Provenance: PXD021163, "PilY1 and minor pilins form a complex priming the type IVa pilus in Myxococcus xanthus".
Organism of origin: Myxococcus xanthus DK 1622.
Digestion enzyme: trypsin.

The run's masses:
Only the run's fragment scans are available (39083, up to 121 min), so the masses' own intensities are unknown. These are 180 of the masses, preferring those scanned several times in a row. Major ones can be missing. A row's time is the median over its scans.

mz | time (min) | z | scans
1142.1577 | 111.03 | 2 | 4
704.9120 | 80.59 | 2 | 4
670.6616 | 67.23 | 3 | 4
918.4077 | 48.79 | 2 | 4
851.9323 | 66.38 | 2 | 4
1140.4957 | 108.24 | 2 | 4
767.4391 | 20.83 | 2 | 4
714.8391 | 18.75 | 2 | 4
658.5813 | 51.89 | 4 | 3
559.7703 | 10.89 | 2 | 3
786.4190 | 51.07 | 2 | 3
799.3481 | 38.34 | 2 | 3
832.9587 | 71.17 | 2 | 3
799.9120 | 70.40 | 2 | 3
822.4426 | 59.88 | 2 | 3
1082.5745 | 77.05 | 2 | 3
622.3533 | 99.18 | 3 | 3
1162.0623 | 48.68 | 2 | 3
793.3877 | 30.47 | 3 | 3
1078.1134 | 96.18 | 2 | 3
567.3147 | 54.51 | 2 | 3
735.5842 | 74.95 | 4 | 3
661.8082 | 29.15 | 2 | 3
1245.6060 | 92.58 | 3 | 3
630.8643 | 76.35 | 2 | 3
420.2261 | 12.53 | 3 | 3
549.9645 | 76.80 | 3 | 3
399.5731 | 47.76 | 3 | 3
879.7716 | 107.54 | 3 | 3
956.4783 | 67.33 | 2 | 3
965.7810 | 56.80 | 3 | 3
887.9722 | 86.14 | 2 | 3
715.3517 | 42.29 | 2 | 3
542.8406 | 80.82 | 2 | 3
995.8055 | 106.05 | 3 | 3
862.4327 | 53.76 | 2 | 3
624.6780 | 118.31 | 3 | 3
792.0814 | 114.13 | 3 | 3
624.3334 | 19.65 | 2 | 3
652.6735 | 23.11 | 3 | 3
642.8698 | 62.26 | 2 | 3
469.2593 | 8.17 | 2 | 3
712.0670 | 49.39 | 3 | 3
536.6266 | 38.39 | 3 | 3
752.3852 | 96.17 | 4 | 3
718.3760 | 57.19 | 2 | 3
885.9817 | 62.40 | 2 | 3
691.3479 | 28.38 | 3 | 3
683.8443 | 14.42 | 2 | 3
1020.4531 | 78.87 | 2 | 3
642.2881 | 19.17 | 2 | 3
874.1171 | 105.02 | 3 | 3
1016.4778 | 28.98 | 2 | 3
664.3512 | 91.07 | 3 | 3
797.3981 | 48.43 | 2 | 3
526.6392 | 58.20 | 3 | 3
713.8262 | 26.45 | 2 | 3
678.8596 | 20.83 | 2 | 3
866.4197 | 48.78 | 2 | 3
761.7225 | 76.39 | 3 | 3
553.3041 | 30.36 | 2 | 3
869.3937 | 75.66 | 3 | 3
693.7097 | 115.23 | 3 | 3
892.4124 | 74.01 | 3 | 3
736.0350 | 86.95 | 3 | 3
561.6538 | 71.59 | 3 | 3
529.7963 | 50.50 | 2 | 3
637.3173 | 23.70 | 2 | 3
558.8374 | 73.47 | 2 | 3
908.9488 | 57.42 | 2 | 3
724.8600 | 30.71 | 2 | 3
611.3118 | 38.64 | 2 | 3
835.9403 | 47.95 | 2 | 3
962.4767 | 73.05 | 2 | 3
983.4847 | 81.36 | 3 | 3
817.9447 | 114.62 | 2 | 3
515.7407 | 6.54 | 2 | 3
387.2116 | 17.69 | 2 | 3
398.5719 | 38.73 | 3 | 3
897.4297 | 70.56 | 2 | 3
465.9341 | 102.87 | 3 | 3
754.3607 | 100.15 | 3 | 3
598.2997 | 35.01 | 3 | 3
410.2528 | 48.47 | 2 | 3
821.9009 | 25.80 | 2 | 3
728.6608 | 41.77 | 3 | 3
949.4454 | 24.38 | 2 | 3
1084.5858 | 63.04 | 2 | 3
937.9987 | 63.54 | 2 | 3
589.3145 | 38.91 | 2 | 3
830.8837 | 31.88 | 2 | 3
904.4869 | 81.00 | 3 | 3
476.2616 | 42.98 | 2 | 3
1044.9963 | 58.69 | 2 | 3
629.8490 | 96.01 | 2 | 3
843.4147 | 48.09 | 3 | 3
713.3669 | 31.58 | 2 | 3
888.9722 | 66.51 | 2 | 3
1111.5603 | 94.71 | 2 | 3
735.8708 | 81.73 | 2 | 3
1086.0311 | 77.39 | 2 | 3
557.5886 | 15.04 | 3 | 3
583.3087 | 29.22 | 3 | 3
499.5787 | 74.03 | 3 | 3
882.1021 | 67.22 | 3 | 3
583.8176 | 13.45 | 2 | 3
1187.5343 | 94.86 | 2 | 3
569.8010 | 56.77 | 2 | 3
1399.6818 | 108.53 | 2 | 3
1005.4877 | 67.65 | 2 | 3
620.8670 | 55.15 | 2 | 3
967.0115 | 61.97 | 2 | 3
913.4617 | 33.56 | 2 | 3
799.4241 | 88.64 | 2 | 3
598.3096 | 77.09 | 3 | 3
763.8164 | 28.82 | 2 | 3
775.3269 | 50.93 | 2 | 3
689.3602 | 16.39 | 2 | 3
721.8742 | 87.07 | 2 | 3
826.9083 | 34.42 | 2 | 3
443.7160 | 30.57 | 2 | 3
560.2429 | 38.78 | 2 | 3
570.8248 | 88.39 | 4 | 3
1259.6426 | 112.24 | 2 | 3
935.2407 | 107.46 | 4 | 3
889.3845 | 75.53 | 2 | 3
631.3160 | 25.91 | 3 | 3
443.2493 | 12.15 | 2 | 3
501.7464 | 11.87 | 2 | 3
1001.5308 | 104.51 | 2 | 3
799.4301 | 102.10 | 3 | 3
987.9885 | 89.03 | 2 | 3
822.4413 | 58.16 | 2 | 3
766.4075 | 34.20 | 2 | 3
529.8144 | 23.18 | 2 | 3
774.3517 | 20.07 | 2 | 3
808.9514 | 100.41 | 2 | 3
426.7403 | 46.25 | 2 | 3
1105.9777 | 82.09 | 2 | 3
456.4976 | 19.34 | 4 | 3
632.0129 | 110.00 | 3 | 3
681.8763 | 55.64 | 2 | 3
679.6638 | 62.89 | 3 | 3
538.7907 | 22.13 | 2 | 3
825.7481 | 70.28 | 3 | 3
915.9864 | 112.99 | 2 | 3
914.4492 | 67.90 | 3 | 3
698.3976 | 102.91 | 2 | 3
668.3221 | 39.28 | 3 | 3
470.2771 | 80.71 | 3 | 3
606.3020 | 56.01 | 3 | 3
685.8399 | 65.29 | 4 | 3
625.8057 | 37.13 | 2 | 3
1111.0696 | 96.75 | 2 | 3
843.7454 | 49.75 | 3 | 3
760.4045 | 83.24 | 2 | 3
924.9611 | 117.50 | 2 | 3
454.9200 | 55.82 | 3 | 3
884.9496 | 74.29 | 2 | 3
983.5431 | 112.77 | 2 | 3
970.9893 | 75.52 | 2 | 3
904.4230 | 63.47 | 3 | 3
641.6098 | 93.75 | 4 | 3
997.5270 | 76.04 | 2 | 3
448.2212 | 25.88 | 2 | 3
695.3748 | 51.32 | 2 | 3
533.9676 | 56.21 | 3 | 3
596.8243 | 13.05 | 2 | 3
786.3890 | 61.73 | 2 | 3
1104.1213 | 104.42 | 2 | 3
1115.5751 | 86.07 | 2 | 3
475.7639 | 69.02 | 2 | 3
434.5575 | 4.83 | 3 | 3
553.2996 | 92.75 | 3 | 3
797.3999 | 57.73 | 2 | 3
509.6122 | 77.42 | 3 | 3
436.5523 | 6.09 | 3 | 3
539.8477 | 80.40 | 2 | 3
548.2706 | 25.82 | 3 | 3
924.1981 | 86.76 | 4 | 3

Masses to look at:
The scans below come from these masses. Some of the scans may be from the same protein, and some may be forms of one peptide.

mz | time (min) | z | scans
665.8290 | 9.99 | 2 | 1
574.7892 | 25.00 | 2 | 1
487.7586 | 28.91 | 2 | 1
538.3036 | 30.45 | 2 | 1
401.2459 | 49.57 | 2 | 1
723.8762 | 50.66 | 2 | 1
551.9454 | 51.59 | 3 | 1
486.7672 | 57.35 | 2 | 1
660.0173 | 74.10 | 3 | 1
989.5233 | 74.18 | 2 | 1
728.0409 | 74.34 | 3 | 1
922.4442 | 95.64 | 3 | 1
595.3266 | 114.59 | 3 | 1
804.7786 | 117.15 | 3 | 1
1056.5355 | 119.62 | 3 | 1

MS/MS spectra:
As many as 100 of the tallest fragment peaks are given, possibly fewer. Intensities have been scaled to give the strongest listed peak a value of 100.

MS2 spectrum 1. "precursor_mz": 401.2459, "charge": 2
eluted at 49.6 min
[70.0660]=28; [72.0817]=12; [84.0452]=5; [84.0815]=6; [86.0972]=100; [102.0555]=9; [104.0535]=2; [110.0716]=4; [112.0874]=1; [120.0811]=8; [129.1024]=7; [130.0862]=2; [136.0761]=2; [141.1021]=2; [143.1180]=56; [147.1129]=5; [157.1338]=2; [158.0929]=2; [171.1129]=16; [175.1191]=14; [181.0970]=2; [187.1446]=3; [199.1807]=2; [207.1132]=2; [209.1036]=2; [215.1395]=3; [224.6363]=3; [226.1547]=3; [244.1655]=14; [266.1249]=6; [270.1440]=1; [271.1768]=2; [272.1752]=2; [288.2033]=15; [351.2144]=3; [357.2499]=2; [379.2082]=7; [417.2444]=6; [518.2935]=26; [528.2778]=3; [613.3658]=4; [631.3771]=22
Best candidate: GLLTELR (prob. 99%)
Peak annotations:
86.0972: L/I immonium
143.1180: a2
518.2935: y4
631.3771: y5
171.1129: b2
288.2033: y2
175.1191: y1
102.0555: E immonium
417.2444: y3
84.0452: E-H2O immonium
613.3658: y5-H2O
187.1446: LT-CO internal
215.1395: LT internal
271.1768: y2-NH3
158.0929: y1-NH3
112.0874: R-NH3 immonium

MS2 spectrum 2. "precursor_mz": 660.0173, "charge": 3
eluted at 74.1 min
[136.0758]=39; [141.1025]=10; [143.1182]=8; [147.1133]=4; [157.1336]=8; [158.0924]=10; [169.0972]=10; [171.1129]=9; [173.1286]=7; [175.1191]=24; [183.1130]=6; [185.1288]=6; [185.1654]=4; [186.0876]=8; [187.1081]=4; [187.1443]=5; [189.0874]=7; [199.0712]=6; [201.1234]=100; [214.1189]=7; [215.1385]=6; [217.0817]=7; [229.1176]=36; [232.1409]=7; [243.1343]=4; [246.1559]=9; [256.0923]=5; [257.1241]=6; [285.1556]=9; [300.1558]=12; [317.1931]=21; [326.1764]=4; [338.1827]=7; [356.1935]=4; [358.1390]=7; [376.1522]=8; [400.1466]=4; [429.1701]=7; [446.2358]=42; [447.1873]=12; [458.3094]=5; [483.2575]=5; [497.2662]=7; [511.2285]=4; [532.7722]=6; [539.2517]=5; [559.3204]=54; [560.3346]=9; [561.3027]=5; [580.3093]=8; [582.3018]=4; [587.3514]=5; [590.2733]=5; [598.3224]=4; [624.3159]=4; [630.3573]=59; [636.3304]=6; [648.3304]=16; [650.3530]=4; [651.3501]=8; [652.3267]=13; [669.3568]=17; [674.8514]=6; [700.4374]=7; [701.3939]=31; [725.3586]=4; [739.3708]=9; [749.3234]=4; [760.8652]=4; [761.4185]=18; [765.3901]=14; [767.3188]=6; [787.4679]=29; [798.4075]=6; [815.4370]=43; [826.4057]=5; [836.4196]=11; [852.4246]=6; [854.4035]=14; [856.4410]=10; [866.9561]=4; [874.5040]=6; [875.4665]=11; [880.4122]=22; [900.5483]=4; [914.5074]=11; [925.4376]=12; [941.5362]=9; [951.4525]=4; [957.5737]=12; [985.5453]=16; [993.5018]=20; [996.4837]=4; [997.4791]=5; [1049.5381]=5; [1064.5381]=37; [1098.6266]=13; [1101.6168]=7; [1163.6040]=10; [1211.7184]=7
Best candidate: DLADQSHLLAVNAAIEAAR (prob. 99%)
Peak annotations:
201.1234: a2
630.3573: y6
559.3204: y5
815.4370: y8
446.2358: y4
1064.5381: b10
229.1176: b2
701.3939: y7
175.1191: y1
880.4122: b8
317.1931: y3
993.5018: b9
985.5453: y10
1098.6266: y11
300.1558: b3
875.4665: y17 2+
914.5074: y9
158.0924: y1-NH3
1163.6040: b11
171.1129: AV internal
285.1556: AVN internal
246.1559: y2
186.0876: NA internal
157.1336: LA-CO internal
143.1182: AV-CO internal
214.1189: VN internal
338.1827: SHL internal
1211.7184: y12
532.7722: b10 2+
674.8514: b13 2+
852.4246: a8
185.1288: LA internal
257.1241: NAA internal
215.1385: IE-CO internal
798.4075: y8-NH3
243.1343: IE internal
749.3234: b7-H2O
582.3018: b11 2+
356.1935: AVNA internal

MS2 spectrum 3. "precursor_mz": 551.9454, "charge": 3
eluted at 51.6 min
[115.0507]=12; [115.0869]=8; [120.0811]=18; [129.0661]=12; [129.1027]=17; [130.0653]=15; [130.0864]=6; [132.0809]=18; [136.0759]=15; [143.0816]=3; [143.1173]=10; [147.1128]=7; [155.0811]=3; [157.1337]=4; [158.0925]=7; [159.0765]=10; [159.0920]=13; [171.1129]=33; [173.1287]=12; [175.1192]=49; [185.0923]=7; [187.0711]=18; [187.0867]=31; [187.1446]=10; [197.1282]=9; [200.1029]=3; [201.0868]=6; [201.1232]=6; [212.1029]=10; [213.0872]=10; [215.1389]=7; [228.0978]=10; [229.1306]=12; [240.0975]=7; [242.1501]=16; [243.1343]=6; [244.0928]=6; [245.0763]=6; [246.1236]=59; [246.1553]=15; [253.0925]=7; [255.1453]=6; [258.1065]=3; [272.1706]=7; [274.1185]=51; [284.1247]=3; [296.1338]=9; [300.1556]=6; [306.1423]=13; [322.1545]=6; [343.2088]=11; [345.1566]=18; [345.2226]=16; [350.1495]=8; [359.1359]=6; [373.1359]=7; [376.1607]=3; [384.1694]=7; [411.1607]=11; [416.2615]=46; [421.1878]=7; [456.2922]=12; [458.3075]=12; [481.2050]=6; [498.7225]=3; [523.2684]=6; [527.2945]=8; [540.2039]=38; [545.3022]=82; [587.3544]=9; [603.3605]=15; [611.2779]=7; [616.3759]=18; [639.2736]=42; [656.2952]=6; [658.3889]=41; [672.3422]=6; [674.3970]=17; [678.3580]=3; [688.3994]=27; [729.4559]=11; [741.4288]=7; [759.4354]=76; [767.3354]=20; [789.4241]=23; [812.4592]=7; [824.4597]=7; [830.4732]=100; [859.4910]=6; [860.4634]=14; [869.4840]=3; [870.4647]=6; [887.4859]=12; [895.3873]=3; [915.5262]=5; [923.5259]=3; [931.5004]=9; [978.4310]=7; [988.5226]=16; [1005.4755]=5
Best candidate: SAHDEVQQTLEAVAR (prob. 99%)
Peak annotations:
545.3022: y5
759.4354: y7
175.1192: y1
416.2615: y4
639.2736: b6
658.3889: y6
540.2039: b5
767.3354: b7
242.1501: AVA internal
345.2226: y3
246.1553: y2
887.4859: y8
229.1306: y2-NH3
411.1607: b4
159.0765: b2
296.1338: b3
527.2945: y5-H2O
384.1694: b7 2+
158.0925: y1-NH3
978.4310: b9-H2O
611.2779: b11-NH3 2+
741.4288: y7-H2O
870.4647: y8-NH3
300.1556: EAV internal
481.2050: HDEV internal
895.3873: b8
869.4840: y8-H2O
498.7225: b9 2+

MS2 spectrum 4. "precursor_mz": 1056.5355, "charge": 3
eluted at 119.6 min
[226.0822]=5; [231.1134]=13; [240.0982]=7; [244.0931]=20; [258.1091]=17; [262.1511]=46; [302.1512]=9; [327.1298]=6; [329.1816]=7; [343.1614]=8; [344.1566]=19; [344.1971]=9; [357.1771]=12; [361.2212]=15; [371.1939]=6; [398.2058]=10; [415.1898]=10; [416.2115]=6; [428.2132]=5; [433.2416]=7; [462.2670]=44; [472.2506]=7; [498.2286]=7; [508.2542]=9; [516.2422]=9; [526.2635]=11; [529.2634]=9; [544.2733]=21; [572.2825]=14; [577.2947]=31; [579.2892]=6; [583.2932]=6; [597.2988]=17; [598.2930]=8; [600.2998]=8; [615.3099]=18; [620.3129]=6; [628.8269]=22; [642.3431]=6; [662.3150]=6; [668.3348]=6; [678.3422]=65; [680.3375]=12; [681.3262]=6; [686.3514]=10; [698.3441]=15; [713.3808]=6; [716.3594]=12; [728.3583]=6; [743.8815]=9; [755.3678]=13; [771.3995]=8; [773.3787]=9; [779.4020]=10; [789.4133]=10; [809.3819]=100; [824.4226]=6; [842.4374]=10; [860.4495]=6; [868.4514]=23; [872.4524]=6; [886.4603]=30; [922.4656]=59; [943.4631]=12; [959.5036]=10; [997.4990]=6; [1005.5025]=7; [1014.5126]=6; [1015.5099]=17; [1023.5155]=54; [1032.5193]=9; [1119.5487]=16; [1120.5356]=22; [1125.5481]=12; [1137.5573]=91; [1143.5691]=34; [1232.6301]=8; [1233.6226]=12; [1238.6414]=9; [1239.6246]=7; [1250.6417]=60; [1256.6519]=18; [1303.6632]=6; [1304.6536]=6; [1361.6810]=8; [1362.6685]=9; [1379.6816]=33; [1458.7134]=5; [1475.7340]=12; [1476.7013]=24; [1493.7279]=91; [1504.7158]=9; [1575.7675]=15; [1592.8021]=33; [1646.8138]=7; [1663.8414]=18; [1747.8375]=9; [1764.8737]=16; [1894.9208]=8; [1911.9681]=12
Best candidate: TVSQQATGIEQIFTAVNELNTLMTDTVSR (prob. 99%)
Peak annotations:
809.3819: y7
1137.5573: y10
1493.7279: y13
678.3422: y6
1250.6417: y11
922.4656: y8
1023.5155: y9
262.1511: y2
462.2670: y4
1143.5691: b11
1592.8021: y14
1379.6816: y12
577.2947: y5
886.4603: b9
1476.7013: y13-NH3
868.4514: b9-H2O
1120.5356: y10-NH3
544.2733: b5
244.0931: NE internal
344.1566: SQQ internal
615.3099: b6
1663.8414: y15
1256.6519: b12
597.2988: b6-H2O
258.1091: EQ internal
1015.5099: b10
1119.5487: y10-H2O
1764.8737: y16
361.2212: y3
698.3441: b7-H2O
1575.7675: y14-NH3
755.3678: b8-H2O
357.1771: NEL internal
1125.5481: b11-H2O
1233.6226: y11-NH3
716.3594: b7
526.2635: b5-H2O
398.2058: b4-H2O
344.1971: y3-NH3
773.3787: b8
1362.6685: y12-NH3
1238.6414: b12-H2O
1361.6810: y12-H2O
343.1614: VNE internal
1232.6301: y11-H2O
1894.9208: y17-NH3
240.0982: EQ-H2O internal
1005.5025: y9-H2O
433.2416: IFTA internal
329.1816: LNT internal
1239.6246: b12-NH3
1646.8138: y15-NH3
1303.6632: y24-H2O 2+
371.1939: IEQ internal
997.4990: b10-H2O
416.2115: b4
226.0822: NE-H2O internal
428.2132: GIEQ internal

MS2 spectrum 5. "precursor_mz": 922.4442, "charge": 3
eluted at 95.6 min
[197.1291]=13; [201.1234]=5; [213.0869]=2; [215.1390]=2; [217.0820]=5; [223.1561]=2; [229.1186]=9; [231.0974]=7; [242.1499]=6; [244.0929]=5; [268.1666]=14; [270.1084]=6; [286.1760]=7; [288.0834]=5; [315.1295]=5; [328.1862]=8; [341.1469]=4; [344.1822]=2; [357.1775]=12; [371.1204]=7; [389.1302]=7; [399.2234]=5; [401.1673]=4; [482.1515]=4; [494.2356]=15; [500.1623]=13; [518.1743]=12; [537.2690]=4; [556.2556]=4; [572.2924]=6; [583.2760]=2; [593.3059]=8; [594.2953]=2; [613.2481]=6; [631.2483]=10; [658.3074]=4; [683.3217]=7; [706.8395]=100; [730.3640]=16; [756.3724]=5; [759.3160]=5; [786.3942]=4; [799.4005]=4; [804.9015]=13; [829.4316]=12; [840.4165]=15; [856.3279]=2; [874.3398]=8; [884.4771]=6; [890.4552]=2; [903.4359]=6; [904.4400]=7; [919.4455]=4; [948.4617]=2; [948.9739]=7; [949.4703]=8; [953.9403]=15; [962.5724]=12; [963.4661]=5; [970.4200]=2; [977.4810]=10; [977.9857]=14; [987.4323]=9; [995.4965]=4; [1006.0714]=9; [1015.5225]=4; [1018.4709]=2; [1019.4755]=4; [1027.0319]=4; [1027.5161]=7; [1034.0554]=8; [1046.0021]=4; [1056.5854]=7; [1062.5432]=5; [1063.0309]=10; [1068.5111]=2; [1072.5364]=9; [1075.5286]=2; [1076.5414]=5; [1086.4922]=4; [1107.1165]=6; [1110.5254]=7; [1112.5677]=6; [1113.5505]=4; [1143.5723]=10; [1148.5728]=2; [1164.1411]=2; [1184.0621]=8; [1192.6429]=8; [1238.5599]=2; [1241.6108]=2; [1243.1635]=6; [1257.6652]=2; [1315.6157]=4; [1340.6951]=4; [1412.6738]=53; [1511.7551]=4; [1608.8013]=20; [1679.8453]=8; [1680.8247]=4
Best candidate: DGDTELQDLVAPVPGDAGWVHVGFDR (prob. 99%)
Peak annotations:
706.8395: y13 2+
1412.6738: y13
1608.8013: y15
730.3640: y6
840.4165: y16 2+
494.2356: y4
268.1666: VAP internal
804.9015: y15 2+
197.1291: PV internal
500.1623: b5-H2O
518.1743: b5
829.4316: y7
357.1775: y6-NH3 2+
1143.5723: y10
631.2483: b6
229.1186: DL internal
1072.5364: y9
987.4323: b9
328.1862: DLV internal
593.3059: y5
874.3398: b8
1679.8453: y16
371.1204: b4-H2O
389.1302: b4
231.0974: TE internal
270.1084: PGD internal
572.2924: y10 2+
242.1499: LQ internal
613.2481: b6-H2O
759.3160: b7
288.0834: b3
244.0929: QD internal
399.2234: DLVA internal
201.1234: DL-CO internal
217.0820: DT internal
756.3724: y14 2+
1015.5225: y8
1315.6157: y12
1086.4922: b10
1511.7551: y14
658.3074: y12 2+
341.1469: PGDA internal
537.2690: PVPGDA internal
995.4965: y19-NH3 2+
856.3279: b8-H2O
213.0869: TE-H2O internal
344.1822: TEL internal

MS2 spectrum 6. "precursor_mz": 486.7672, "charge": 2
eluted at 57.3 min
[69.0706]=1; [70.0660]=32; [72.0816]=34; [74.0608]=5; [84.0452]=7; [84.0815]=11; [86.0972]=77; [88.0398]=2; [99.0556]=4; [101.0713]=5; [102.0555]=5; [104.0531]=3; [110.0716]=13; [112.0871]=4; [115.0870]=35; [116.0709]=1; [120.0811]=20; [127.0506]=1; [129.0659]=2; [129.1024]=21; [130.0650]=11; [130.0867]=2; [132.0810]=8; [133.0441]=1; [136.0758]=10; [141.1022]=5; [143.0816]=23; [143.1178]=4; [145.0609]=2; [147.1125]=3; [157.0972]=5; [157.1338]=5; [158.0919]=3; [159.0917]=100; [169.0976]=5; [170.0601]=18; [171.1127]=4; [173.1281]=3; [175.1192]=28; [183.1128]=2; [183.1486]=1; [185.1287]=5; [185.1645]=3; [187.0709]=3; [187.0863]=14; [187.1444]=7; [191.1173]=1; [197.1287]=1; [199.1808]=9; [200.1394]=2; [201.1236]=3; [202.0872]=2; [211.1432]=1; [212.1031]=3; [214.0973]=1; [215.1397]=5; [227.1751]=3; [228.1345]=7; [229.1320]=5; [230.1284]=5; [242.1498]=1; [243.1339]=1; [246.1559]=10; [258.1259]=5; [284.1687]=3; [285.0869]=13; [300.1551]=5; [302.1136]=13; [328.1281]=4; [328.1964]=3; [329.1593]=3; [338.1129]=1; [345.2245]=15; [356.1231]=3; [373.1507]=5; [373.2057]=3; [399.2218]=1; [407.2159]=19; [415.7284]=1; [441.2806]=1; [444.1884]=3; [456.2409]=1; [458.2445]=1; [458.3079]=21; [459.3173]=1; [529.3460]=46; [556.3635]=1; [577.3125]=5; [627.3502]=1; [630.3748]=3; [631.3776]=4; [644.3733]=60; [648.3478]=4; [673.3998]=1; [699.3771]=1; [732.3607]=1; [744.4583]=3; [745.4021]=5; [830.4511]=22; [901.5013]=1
Best candidate: AAWDALVAR (prob. 99%)
Peak annotations:
159.0917: W immonium
86.0972: L/I immonium
644.3733: y6
529.3460: y5
115.0870: a2
72.0816: V immonium
175.1192: y1
143.0816: b2
830.4511: y7
458.3079: y4
407.2159: y7-NH3 2+
345.2245: y3
302.1136: WD internal
246.1559: y2
373.1507: AWD internal
229.1320: y2-NH3
258.1259: AW internal
300.1551: DAL internal
230.1284: AW-CO internal
185.1287: AL internal
157.1338: AL-CO internal
171.1127: VA internal
143.1178: VA-CO internal
112.0871: R-NH3 immonium
444.1884: b4
329.1593: b3
158.0919: y1-NH3
328.1964: y3-NH3
187.0709: DA internal
88.0398: D immonium
627.3502: y6-NH3
399.2218: DALV internal
415.7284: y7 2+
441.2806: y4-NH3

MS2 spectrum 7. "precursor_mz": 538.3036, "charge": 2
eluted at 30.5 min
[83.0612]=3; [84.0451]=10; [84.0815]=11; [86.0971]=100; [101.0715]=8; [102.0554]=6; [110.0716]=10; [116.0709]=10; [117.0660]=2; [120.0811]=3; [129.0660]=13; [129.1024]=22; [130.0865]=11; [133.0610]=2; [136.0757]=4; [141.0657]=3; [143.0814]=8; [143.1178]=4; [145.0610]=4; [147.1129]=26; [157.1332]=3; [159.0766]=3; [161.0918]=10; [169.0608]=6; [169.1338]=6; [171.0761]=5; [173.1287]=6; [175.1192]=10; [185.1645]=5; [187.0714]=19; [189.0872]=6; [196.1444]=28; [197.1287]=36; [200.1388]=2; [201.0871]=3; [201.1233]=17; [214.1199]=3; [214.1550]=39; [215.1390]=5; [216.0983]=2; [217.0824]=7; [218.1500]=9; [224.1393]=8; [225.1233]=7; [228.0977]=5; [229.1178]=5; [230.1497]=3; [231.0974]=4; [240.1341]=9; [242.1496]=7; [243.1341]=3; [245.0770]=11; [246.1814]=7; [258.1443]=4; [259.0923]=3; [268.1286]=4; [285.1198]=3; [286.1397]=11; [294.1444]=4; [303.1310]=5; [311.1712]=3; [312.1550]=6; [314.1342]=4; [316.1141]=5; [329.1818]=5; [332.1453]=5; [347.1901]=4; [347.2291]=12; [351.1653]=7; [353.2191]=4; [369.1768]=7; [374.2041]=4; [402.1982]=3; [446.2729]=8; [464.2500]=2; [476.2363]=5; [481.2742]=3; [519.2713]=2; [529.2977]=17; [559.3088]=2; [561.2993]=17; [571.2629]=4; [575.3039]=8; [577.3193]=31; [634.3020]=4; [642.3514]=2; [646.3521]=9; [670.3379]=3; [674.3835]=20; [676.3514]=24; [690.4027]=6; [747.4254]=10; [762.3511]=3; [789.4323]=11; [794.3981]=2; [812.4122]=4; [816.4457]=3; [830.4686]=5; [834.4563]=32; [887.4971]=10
Best candidate: QISGITETVK (prob. 99%)
Peak annotations:
86.0971: L/I immonium
214.1550: a2
834.4563: y8
577.3193: y5
147.1129: y1
129.1024: y1-H2O
529.2977: precursor-H2O 2+
347.2291: y3
130.0865: y1-NH3
84.0815: K-NH3 immonium
84.0451: E-H2O immonium
747.4254: y7
240.1341: ISG-H2O internal
224.1393: b2-H2O
101.0715: a1
369.1768: b4-NH3
246.1814: y2
242.1496: b2
225.1233: b2-NH3
102.0554: E immonium
690.4027: y6
312.1550: b3-NH3
329.1818: b3
332.1453: TET internal
258.1443: ISG internal
812.4122: b8-H2O
314.1342: TET-H2O internal
816.4457: y8-H2O
311.1712: b3-H2O
481.2742: b5-H2O
559.3088: y5-H2O
Another precursor seems to contribute: EGVITVEEAK, 2+, precursor 537.79. Ions: b2 187.0714, y2 218.1500, b3 286.1397, y3 347.1901, y4 476.2363, y5 575.3039, y6 676.3514, y7 789.4323

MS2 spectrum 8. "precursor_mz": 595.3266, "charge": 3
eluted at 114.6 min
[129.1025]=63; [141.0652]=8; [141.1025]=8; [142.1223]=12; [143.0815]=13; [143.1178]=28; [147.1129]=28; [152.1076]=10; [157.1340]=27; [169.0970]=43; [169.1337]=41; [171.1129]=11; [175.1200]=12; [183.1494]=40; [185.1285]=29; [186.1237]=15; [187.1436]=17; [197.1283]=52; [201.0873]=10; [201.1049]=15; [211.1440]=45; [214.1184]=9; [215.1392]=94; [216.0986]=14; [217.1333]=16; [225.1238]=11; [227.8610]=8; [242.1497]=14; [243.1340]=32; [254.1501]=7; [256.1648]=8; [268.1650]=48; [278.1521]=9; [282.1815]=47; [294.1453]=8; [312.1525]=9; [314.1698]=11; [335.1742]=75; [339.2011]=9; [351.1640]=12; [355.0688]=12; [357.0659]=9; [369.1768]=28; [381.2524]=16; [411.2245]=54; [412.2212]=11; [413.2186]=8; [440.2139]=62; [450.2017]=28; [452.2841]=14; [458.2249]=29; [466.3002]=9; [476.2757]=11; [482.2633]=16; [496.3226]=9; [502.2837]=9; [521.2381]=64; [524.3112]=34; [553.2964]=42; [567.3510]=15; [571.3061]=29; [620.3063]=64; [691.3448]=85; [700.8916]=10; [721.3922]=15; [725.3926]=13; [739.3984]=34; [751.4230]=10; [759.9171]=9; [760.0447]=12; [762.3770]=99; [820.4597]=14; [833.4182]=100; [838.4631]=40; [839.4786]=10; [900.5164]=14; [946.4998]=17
Best candidate: ELSGALPAVLAAAVADGMK (prob. 99%)
Peak annotations:
833.4182: y9
762.3770: y8
215.1392: a2
691.3448: y7
335.1742: y3
521.2381: y5
620.3063: y6
129.1025: y1-H2O
440.2139: b5-H2O
268.1650: PAV internal
282.1815: ALP internal
211.1440: LP internal
169.0970: PA internal
553.2964: b6-H2O
838.4631: b9
183.1494: LP-CO internal
739.3984: b8
243.1340: b2
571.3061: b6
185.1285: AL internal
458.2249: b5
143.1178: AV-CO internal
369.1768: b4-H2O
450.2017: y4
147.1129: y1
157.1340: AL-CO internal
946.4998: y10
381.2524: LPAV internal
721.3922: b8-H2O
216.0986: SGA internal
452.2841: PAVLA internal
242.1497: GAL internal
820.4597: b9-H2O
143.0815: AA internal
171.1129: AV internal
225.1238: b2-H2O
339.2011: GALP internal
312.1525: b3-H2O
278.1521: y2
214.1184: AAA internal
141.1025: PA-CO internal
256.1648: LAA internal

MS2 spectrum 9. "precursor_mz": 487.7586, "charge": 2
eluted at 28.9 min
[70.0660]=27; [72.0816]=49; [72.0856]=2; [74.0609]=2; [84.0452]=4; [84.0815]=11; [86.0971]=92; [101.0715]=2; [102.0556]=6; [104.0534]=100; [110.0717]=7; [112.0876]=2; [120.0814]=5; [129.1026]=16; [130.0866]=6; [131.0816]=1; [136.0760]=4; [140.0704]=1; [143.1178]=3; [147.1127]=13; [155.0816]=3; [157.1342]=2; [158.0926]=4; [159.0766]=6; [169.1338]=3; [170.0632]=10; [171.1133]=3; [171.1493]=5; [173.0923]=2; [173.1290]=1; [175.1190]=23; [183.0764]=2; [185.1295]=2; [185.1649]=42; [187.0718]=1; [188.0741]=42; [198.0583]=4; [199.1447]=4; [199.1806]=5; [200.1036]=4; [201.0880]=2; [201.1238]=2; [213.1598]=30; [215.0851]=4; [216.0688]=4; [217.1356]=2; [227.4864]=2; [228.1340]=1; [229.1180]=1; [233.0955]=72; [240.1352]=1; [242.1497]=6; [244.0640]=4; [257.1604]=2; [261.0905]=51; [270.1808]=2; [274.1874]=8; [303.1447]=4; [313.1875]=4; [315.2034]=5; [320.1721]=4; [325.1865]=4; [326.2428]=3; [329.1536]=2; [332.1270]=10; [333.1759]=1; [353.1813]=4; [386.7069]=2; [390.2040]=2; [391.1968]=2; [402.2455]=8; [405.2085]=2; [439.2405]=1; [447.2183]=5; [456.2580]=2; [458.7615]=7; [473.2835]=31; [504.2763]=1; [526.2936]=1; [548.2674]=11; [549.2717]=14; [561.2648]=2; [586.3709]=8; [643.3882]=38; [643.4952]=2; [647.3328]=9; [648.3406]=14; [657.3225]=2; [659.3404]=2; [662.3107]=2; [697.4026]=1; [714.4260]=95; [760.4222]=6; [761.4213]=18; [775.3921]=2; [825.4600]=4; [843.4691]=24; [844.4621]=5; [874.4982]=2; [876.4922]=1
Best candidate: MEAGLAQVR (prob. 99%)
Peak annotations:
104.0534: M immonium
714.4260: y7
86.0971: L/I immonium
233.0955: a2
261.0905: b2
72.0816: V immonium
643.3882: y6
473.2835: y4
843.4691: y8
175.1190: y1
332.1270: b3
586.3709: y5
402.2455: y3
274.1874: y2
242.1497: AGL internal
102.0556: E immonium
313.1875: LAQ internal
84.0452: E-H2O immonium
158.0926: y1-NH3
825.4600: y8-H2O
200.1036: AQ internal
143.1178: GL-CO internal
171.1133: GL internal
101.0715: Q immonium
257.1604: y2-NH3
157.1342: LA-CO internal
456.2580: y4-NH3
183.0764: EA-H2O internal
173.0923: EA-CO internal
201.0880: EA internal
185.1295: LA internal
112.0876: R-NH3 immonium
697.4026: y7-NH3
228.1340: QV internal
Another precursor seems to contribute: VLIVTGGGEK, 2+, precursor 486.79. Ions: y1 147.1127, b2 213.1598, b3 326.2428, y3 333.1759, y5 447.2183, y6 548.2674, y7 647.3328, y8 760.4222

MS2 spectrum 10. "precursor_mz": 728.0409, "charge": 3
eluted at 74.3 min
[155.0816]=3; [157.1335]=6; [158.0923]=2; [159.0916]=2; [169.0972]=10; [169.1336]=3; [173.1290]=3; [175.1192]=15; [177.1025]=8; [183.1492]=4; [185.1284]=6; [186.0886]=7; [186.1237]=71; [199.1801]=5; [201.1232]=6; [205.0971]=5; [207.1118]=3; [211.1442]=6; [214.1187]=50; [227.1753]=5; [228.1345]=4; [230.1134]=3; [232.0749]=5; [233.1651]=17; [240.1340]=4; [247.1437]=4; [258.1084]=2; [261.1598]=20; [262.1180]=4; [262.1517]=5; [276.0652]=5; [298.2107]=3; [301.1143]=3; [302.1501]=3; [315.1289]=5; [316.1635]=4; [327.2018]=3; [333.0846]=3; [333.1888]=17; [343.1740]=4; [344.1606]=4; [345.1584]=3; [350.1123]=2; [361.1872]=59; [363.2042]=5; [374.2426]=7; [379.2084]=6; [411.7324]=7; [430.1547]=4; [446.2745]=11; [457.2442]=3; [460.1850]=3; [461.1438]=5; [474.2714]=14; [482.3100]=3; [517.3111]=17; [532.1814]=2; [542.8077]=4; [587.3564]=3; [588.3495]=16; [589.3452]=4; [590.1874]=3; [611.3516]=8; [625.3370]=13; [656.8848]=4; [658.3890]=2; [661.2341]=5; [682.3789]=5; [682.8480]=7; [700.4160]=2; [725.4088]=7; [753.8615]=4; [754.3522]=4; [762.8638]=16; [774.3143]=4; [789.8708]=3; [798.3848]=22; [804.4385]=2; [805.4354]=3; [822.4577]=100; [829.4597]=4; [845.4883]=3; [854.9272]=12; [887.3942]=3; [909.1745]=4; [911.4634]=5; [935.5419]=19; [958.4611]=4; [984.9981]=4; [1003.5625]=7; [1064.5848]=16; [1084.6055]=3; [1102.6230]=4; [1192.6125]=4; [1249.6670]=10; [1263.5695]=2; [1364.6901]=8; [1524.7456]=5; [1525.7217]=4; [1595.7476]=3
Best candidate: NVFLLAC[+57.0215]DGQELPHAAIASR (prob. 99%)
Peak annotations:
822.4577: y8
186.1237: a2
361.1872: b3
214.1187: b2
798.3848: y15 2+
261.1598: FL internal
935.5419: y9
233.1651: FL-CO internal
333.1888: y3
517.3111: y5
588.3495: y6
1064.5848: y10
762.8638: y14 2+
175.1192: y1
474.2714: b4
625.3370: y12 2+
854.9272: y16 2+
446.2745: y4
1249.6670: y12
1364.6901: y13
374.2426: FLL internal
411.7324: y8 2+
725.4088: y7
186.0886: GQ internal
682.8480: y13 2+
211.1442: LP internal
157.1335: LA-CO internal
185.1284: LA internal
276.0652: C[+57.0215]D internal
262.1517: y2
227.1753: LL internal
315.1289: GQE internal
199.1801: LL-CO internal
461.1438: C[+57.0215]DGQ internal
363.2042: y7 2+
911.4634: y17 2+
232.0749: AC[+57.0215] internal
183.1492: LP-CO internal
344.1606: b3-NH3
247.1437: VF internal
984.9981: y18 2+
343.1740: b3-H2O
753.8615: y14-H2O 2+
754.3522: y14-NH3 2+
430.1547: DGQE internal
316.1635: y3-NH3
789.8708: y15-NH3 2+
301.1143: DGQ internal
345.1584: LAC[+57.0215] internal
805.4354: y8-NH3
460.1850: LAC[+57.0215]D internal
327.2018: AAIA internal
333.0846: C[+57.0215]DG internal
457.2442: b4-NH3
587.3564: b5
1595.7476: y15
230.1134: QE-CO internal
298.2107: LLA internal
158.0923: y1-NH3
258.1084: QE internal
804.4385: y8-H2O
658.3890: b6

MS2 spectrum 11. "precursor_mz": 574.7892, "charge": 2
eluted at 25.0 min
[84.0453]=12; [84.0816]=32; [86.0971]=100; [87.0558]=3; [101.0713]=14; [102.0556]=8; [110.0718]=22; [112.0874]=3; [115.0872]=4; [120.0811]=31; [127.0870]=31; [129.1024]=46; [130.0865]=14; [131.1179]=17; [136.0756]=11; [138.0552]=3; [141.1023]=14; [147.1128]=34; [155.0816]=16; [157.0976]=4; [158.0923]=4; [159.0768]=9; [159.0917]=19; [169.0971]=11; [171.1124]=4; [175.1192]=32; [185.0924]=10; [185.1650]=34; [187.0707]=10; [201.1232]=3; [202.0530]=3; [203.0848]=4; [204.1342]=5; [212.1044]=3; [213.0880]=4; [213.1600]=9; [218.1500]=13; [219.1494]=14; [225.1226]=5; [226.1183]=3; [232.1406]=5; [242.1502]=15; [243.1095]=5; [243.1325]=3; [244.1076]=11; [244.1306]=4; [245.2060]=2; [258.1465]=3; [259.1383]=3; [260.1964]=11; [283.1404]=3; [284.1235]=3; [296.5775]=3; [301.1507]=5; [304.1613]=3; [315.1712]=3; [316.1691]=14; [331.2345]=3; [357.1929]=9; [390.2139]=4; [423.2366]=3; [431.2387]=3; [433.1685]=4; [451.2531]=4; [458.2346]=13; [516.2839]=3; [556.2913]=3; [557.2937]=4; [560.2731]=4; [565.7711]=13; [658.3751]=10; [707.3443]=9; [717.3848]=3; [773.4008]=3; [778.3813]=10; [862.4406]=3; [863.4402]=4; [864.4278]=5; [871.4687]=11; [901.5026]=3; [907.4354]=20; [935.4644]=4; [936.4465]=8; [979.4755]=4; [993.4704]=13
Best candidate: LQEAFEAQGR (prob. 99%)
Peak annotations:
86.0971: L/I immonium
175.1192: y1
120.0811: F immonium
907.4354: y8
242.1502: b2
101.0713: Q immonium
84.0453: E-H2O immonium
778.3813: y7
707.3443: y6
102.0556: E immonium
225.1226: b2-NH3
232.1406: y2
158.0923: y1-NH3
560.2731: y5
112.0874: R-NH3 immonium
431.2387: y4

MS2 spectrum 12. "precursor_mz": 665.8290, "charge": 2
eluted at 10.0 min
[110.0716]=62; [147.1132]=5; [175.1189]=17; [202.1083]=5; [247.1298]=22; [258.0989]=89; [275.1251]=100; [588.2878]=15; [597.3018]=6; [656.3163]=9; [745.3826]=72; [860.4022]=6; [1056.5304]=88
Best candidate: HHPVDPSVSAER (prob. 90%)
Peak annotations:
275.1251: b2
1056.5304: y10
745.3826: y7
110.0716: H immonium
247.1298: a2
175.1189: y1
588.2878: y11-H2O 2+
597.3018: y11 2+
860.4022: y8

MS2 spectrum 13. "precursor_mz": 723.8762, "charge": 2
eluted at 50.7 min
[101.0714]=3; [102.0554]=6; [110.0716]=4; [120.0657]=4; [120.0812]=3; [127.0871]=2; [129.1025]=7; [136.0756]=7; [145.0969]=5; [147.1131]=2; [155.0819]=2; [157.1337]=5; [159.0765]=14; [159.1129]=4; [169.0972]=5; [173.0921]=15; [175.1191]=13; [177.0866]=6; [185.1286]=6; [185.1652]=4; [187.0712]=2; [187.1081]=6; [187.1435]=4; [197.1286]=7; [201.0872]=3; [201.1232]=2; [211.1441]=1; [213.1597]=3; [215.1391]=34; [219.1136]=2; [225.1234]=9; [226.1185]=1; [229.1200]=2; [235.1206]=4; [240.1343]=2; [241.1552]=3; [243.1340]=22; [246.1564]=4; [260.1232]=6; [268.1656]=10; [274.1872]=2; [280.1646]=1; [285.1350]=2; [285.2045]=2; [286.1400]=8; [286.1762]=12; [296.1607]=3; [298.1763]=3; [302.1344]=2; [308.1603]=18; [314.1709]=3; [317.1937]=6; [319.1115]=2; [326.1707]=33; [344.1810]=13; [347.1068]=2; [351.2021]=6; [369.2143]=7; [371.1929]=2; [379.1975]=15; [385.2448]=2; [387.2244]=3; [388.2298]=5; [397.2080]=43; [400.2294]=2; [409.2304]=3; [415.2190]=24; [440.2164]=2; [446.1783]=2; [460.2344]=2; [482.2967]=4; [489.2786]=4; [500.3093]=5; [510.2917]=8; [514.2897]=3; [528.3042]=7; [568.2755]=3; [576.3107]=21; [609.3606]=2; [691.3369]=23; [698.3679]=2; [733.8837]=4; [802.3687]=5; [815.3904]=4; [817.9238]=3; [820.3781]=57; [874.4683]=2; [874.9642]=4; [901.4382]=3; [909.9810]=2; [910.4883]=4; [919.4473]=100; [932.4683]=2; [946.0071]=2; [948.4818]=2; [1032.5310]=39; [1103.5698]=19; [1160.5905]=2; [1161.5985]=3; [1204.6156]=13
Best candidate: ELTAIVEDSTAAAR (prob. 99%)
Peak annotations:
919.4473: y9
820.3781: y8
397.2080: b4-H2O
1032.5310: y10
215.1391: a2
326.1707: b3-H2O
415.2190: b4
691.3369: y7
243.1340: b2
576.3107: y6
1103.5698: y11
173.0921: TA internal
1204.6156: y12
175.1191: y1
344.1810: b3
286.1762: LTA internal
268.1656: LTA-H2O internal
225.1234: b2-H2O
510.2917: b5-H2O
528.3042: b5
102.0554: a1
260.1232: STA internal
317.1937: y3
185.1286: AI internal
500.3093: a5
145.0969: TA-CO internal
388.2298: y4
802.3687: y8-H2O
157.1337: AI-CO internal
246.1564: y2
185.1652: IV-CO internal
489.2786: y5
387.2244: a4
901.4382: y9-H2O
213.1597: IV internal
609.3606: b6-H2O
385.2448: TAIV internal
229.1200: VE internal
155.0819: TA-H2O internal
201.1232: VE-CO internal

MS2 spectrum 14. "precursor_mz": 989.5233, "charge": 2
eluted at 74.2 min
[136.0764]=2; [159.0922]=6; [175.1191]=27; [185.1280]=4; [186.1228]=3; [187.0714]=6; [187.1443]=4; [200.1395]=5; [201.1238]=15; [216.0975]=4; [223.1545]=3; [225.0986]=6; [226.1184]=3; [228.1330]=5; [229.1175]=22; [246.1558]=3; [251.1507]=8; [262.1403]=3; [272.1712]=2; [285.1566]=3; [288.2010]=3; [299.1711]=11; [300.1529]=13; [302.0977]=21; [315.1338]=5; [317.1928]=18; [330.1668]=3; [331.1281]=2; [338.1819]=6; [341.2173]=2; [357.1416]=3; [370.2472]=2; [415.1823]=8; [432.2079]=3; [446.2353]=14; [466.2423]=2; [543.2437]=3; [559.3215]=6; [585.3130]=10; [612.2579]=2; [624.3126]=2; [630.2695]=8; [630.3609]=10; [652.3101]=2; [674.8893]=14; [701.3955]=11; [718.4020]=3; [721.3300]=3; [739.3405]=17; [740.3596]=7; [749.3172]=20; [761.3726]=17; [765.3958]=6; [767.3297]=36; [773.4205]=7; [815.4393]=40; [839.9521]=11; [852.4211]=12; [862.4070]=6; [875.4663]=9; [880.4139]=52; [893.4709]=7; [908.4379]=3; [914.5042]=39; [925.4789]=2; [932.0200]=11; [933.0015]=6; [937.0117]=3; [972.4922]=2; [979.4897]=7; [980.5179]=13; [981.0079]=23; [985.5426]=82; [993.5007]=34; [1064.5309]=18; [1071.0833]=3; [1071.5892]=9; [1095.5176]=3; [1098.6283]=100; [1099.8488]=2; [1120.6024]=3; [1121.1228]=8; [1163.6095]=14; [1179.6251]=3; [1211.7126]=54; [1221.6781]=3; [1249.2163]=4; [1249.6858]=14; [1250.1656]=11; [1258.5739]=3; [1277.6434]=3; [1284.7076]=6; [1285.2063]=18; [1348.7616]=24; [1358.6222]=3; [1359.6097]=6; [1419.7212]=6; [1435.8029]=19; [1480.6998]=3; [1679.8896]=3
Same neutral mass as scan 2, at another charge and at about the same time. Shared peaks include scan 2's y6, y7, y8, y9, y10, y11, y12 and y17 2+.
Best candidate: DLADQSHLLAVNAAIEAAR (prob. 99%)
Peak annotations:
1098.6283: y11
985.5426: y10
1211.7126: y12
880.4139: b8
815.4393: y8
914.5042: y9
767.3297: b7
993.5007: b9
175.1191: y1
1348.7616: y13
981.0079: precursor-NH3 2+
229.1175: b2
749.3172: b7-H2O
1435.8029: y14
1064.5309: b10
317.1928: y3
739.3405: a7
201.1238: a2
674.8893: y13 2+
446.2353: y4
1163.6095: b11
300.1529: b3
980.5179: precursor-H2O 2+
852.4211: a8
932.0200: y18 2+
839.9521: y16 2+
701.3955: y7
630.3609: y6
875.4663: y17 2+
415.1823: b4
630.2695: b6
251.1507: HL internal
773.4205: y15-H2O 2+
893.4709: b18-H2O 2+
225.0986: SH internal
338.1819: SHL internal
559.3215: y5
187.0714: AD internal
862.4070: b8-H2O
1419.7212: b14
185.1280: LA internal
216.0975: QS internal
718.4020: y14 2+
223.1545: HL-CO internal
246.1558: y2
285.1566: AVN internal
543.2437: b5
1277.6434: b12
466.2423: QSHL internal
612.2579: b6-H2O

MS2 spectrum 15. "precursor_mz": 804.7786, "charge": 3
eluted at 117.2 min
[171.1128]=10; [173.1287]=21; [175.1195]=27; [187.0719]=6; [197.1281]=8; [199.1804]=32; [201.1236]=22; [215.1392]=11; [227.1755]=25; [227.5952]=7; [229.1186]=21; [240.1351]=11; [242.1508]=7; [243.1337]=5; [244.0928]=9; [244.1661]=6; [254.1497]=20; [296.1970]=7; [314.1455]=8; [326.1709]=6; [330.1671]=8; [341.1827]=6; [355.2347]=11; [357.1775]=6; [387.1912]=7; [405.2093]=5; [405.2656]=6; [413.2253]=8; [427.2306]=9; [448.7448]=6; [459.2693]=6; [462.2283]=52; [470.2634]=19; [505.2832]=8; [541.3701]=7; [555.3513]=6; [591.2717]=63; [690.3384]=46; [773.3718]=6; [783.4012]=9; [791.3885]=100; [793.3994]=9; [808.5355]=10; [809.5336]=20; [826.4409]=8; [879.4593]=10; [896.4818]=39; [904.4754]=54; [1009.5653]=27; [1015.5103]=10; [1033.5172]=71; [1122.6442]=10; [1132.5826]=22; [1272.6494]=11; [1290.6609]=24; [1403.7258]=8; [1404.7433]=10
Best candidate: ILQDINQAIIGTVEITVEGTER (prob. 90%)
Peak annotations:
791.3885: y7
1033.5172: y9
591.2717: y5
904.4754: y8
462.2283: y4
690.3384: y6
896.4818: b8
199.1804: a2
175.1195: y1
1009.5653: b9
227.1755: b2
1290.6609: y12
1132.5826: y10
201.1236: TV internal
173.1287: TV-CO internal
229.1186: DI internal
470.2634: b4
1272.6494: y12-H2O
215.1392: IT internal
355.2347: b3
171.1128: IG internal
1122.6442: b10
879.4593: b8-NH3
1015.5103: y9-H2O
244.0928: QD internal
427.2306: INQA internal
197.1281: IT-H2O internal
314.1455: NQA internal
1403.7258: y13
330.1671: TVE internal
242.1508: LQ internal
387.1912: y3-H2O
357.1775: LQD internal
773.3718: y7-H2O
187.0719: EG internal
405.2093: y3
243.1337: EI internal

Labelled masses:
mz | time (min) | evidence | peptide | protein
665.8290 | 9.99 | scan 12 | HHPVDPSVSAER | RNA polymerase sigma-70 region 4 domain-containing protein (Q1DC57)
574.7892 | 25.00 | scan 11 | LQEAFEAQGR | Methyl accepting chemotaxis protein (Q1D668)
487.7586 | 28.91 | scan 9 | MEAGLAQVR | Methyl accepting chemotaxis protein (Q1D668)
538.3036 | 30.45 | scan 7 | QISGITETVK | Methyl accepting chemotaxis protein (Q1D668)
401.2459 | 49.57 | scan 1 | GLLTELR | RNA polymerase sigma-70 region 4 domain-containing protein (Q1DC57)
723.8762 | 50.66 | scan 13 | ELTAIVEDSTAAAR | Methyl accepting chemotaxis protein (Q1D668)
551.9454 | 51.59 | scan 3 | SAHDEVQQTLEAVAR | Methyl accepting chemotaxis protein (Q1D668)
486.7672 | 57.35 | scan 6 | AAWDALVAR | RNA polymerase sigma-70 region 4 domain-containing protein (Q1DC57)
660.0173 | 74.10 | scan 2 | DLADQSHLLAVNAAIEAAR | Methyl accepting chemotaxis protein (Q1D668)
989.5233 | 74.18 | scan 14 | DLADQSHLLAVNAAIEAAR | Methyl accepting chemotaxis protein (Q1D668)
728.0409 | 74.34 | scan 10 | NVFLLAC[+57.0215]DGQELPHAAIASR | RNA polymerase sigma-70 region 4 domain-containing protein (Q1DC57)
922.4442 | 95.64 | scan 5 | DGDTELQDLVAPVPGDAGWVHVGFDR | Methyl accepting chemotaxis protein (Q1D668)
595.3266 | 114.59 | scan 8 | ELSGALPAVLAAAVADGMK | Methyl accepting chemotaxis protein (Q1D668)
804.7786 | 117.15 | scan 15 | ILQDINQAIIGTVEITVEGTER | Methyl accepting chemotaxis protein (Q1D668)
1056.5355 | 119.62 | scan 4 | TVSQQATGIEQIFTAVNELNTLMTDTVSR | Methyl accepting chemotaxis protein (Q1D668)

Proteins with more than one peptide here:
- Scans 1, 6, 10 and 12: 4 peptides of RNA polymerase sigma-70 region 4 domain-containing protein (MXAN_1514, Q1DC57). These scans cover residues 85-93, 130-136, 172-183 and 207-226 of its 255 residues.
- Scans 2, 3, 4, 5, 7, 8, 9, 11, 13, 14 and 15: 10 peptides of Methyl accepting chemotaxis protein (MXAN_3668, Q1D668). These scans cover residues 32-60, 62-76, 121-146, 339-367, 399-429, 437-450 and 455-483 of its 510 residues.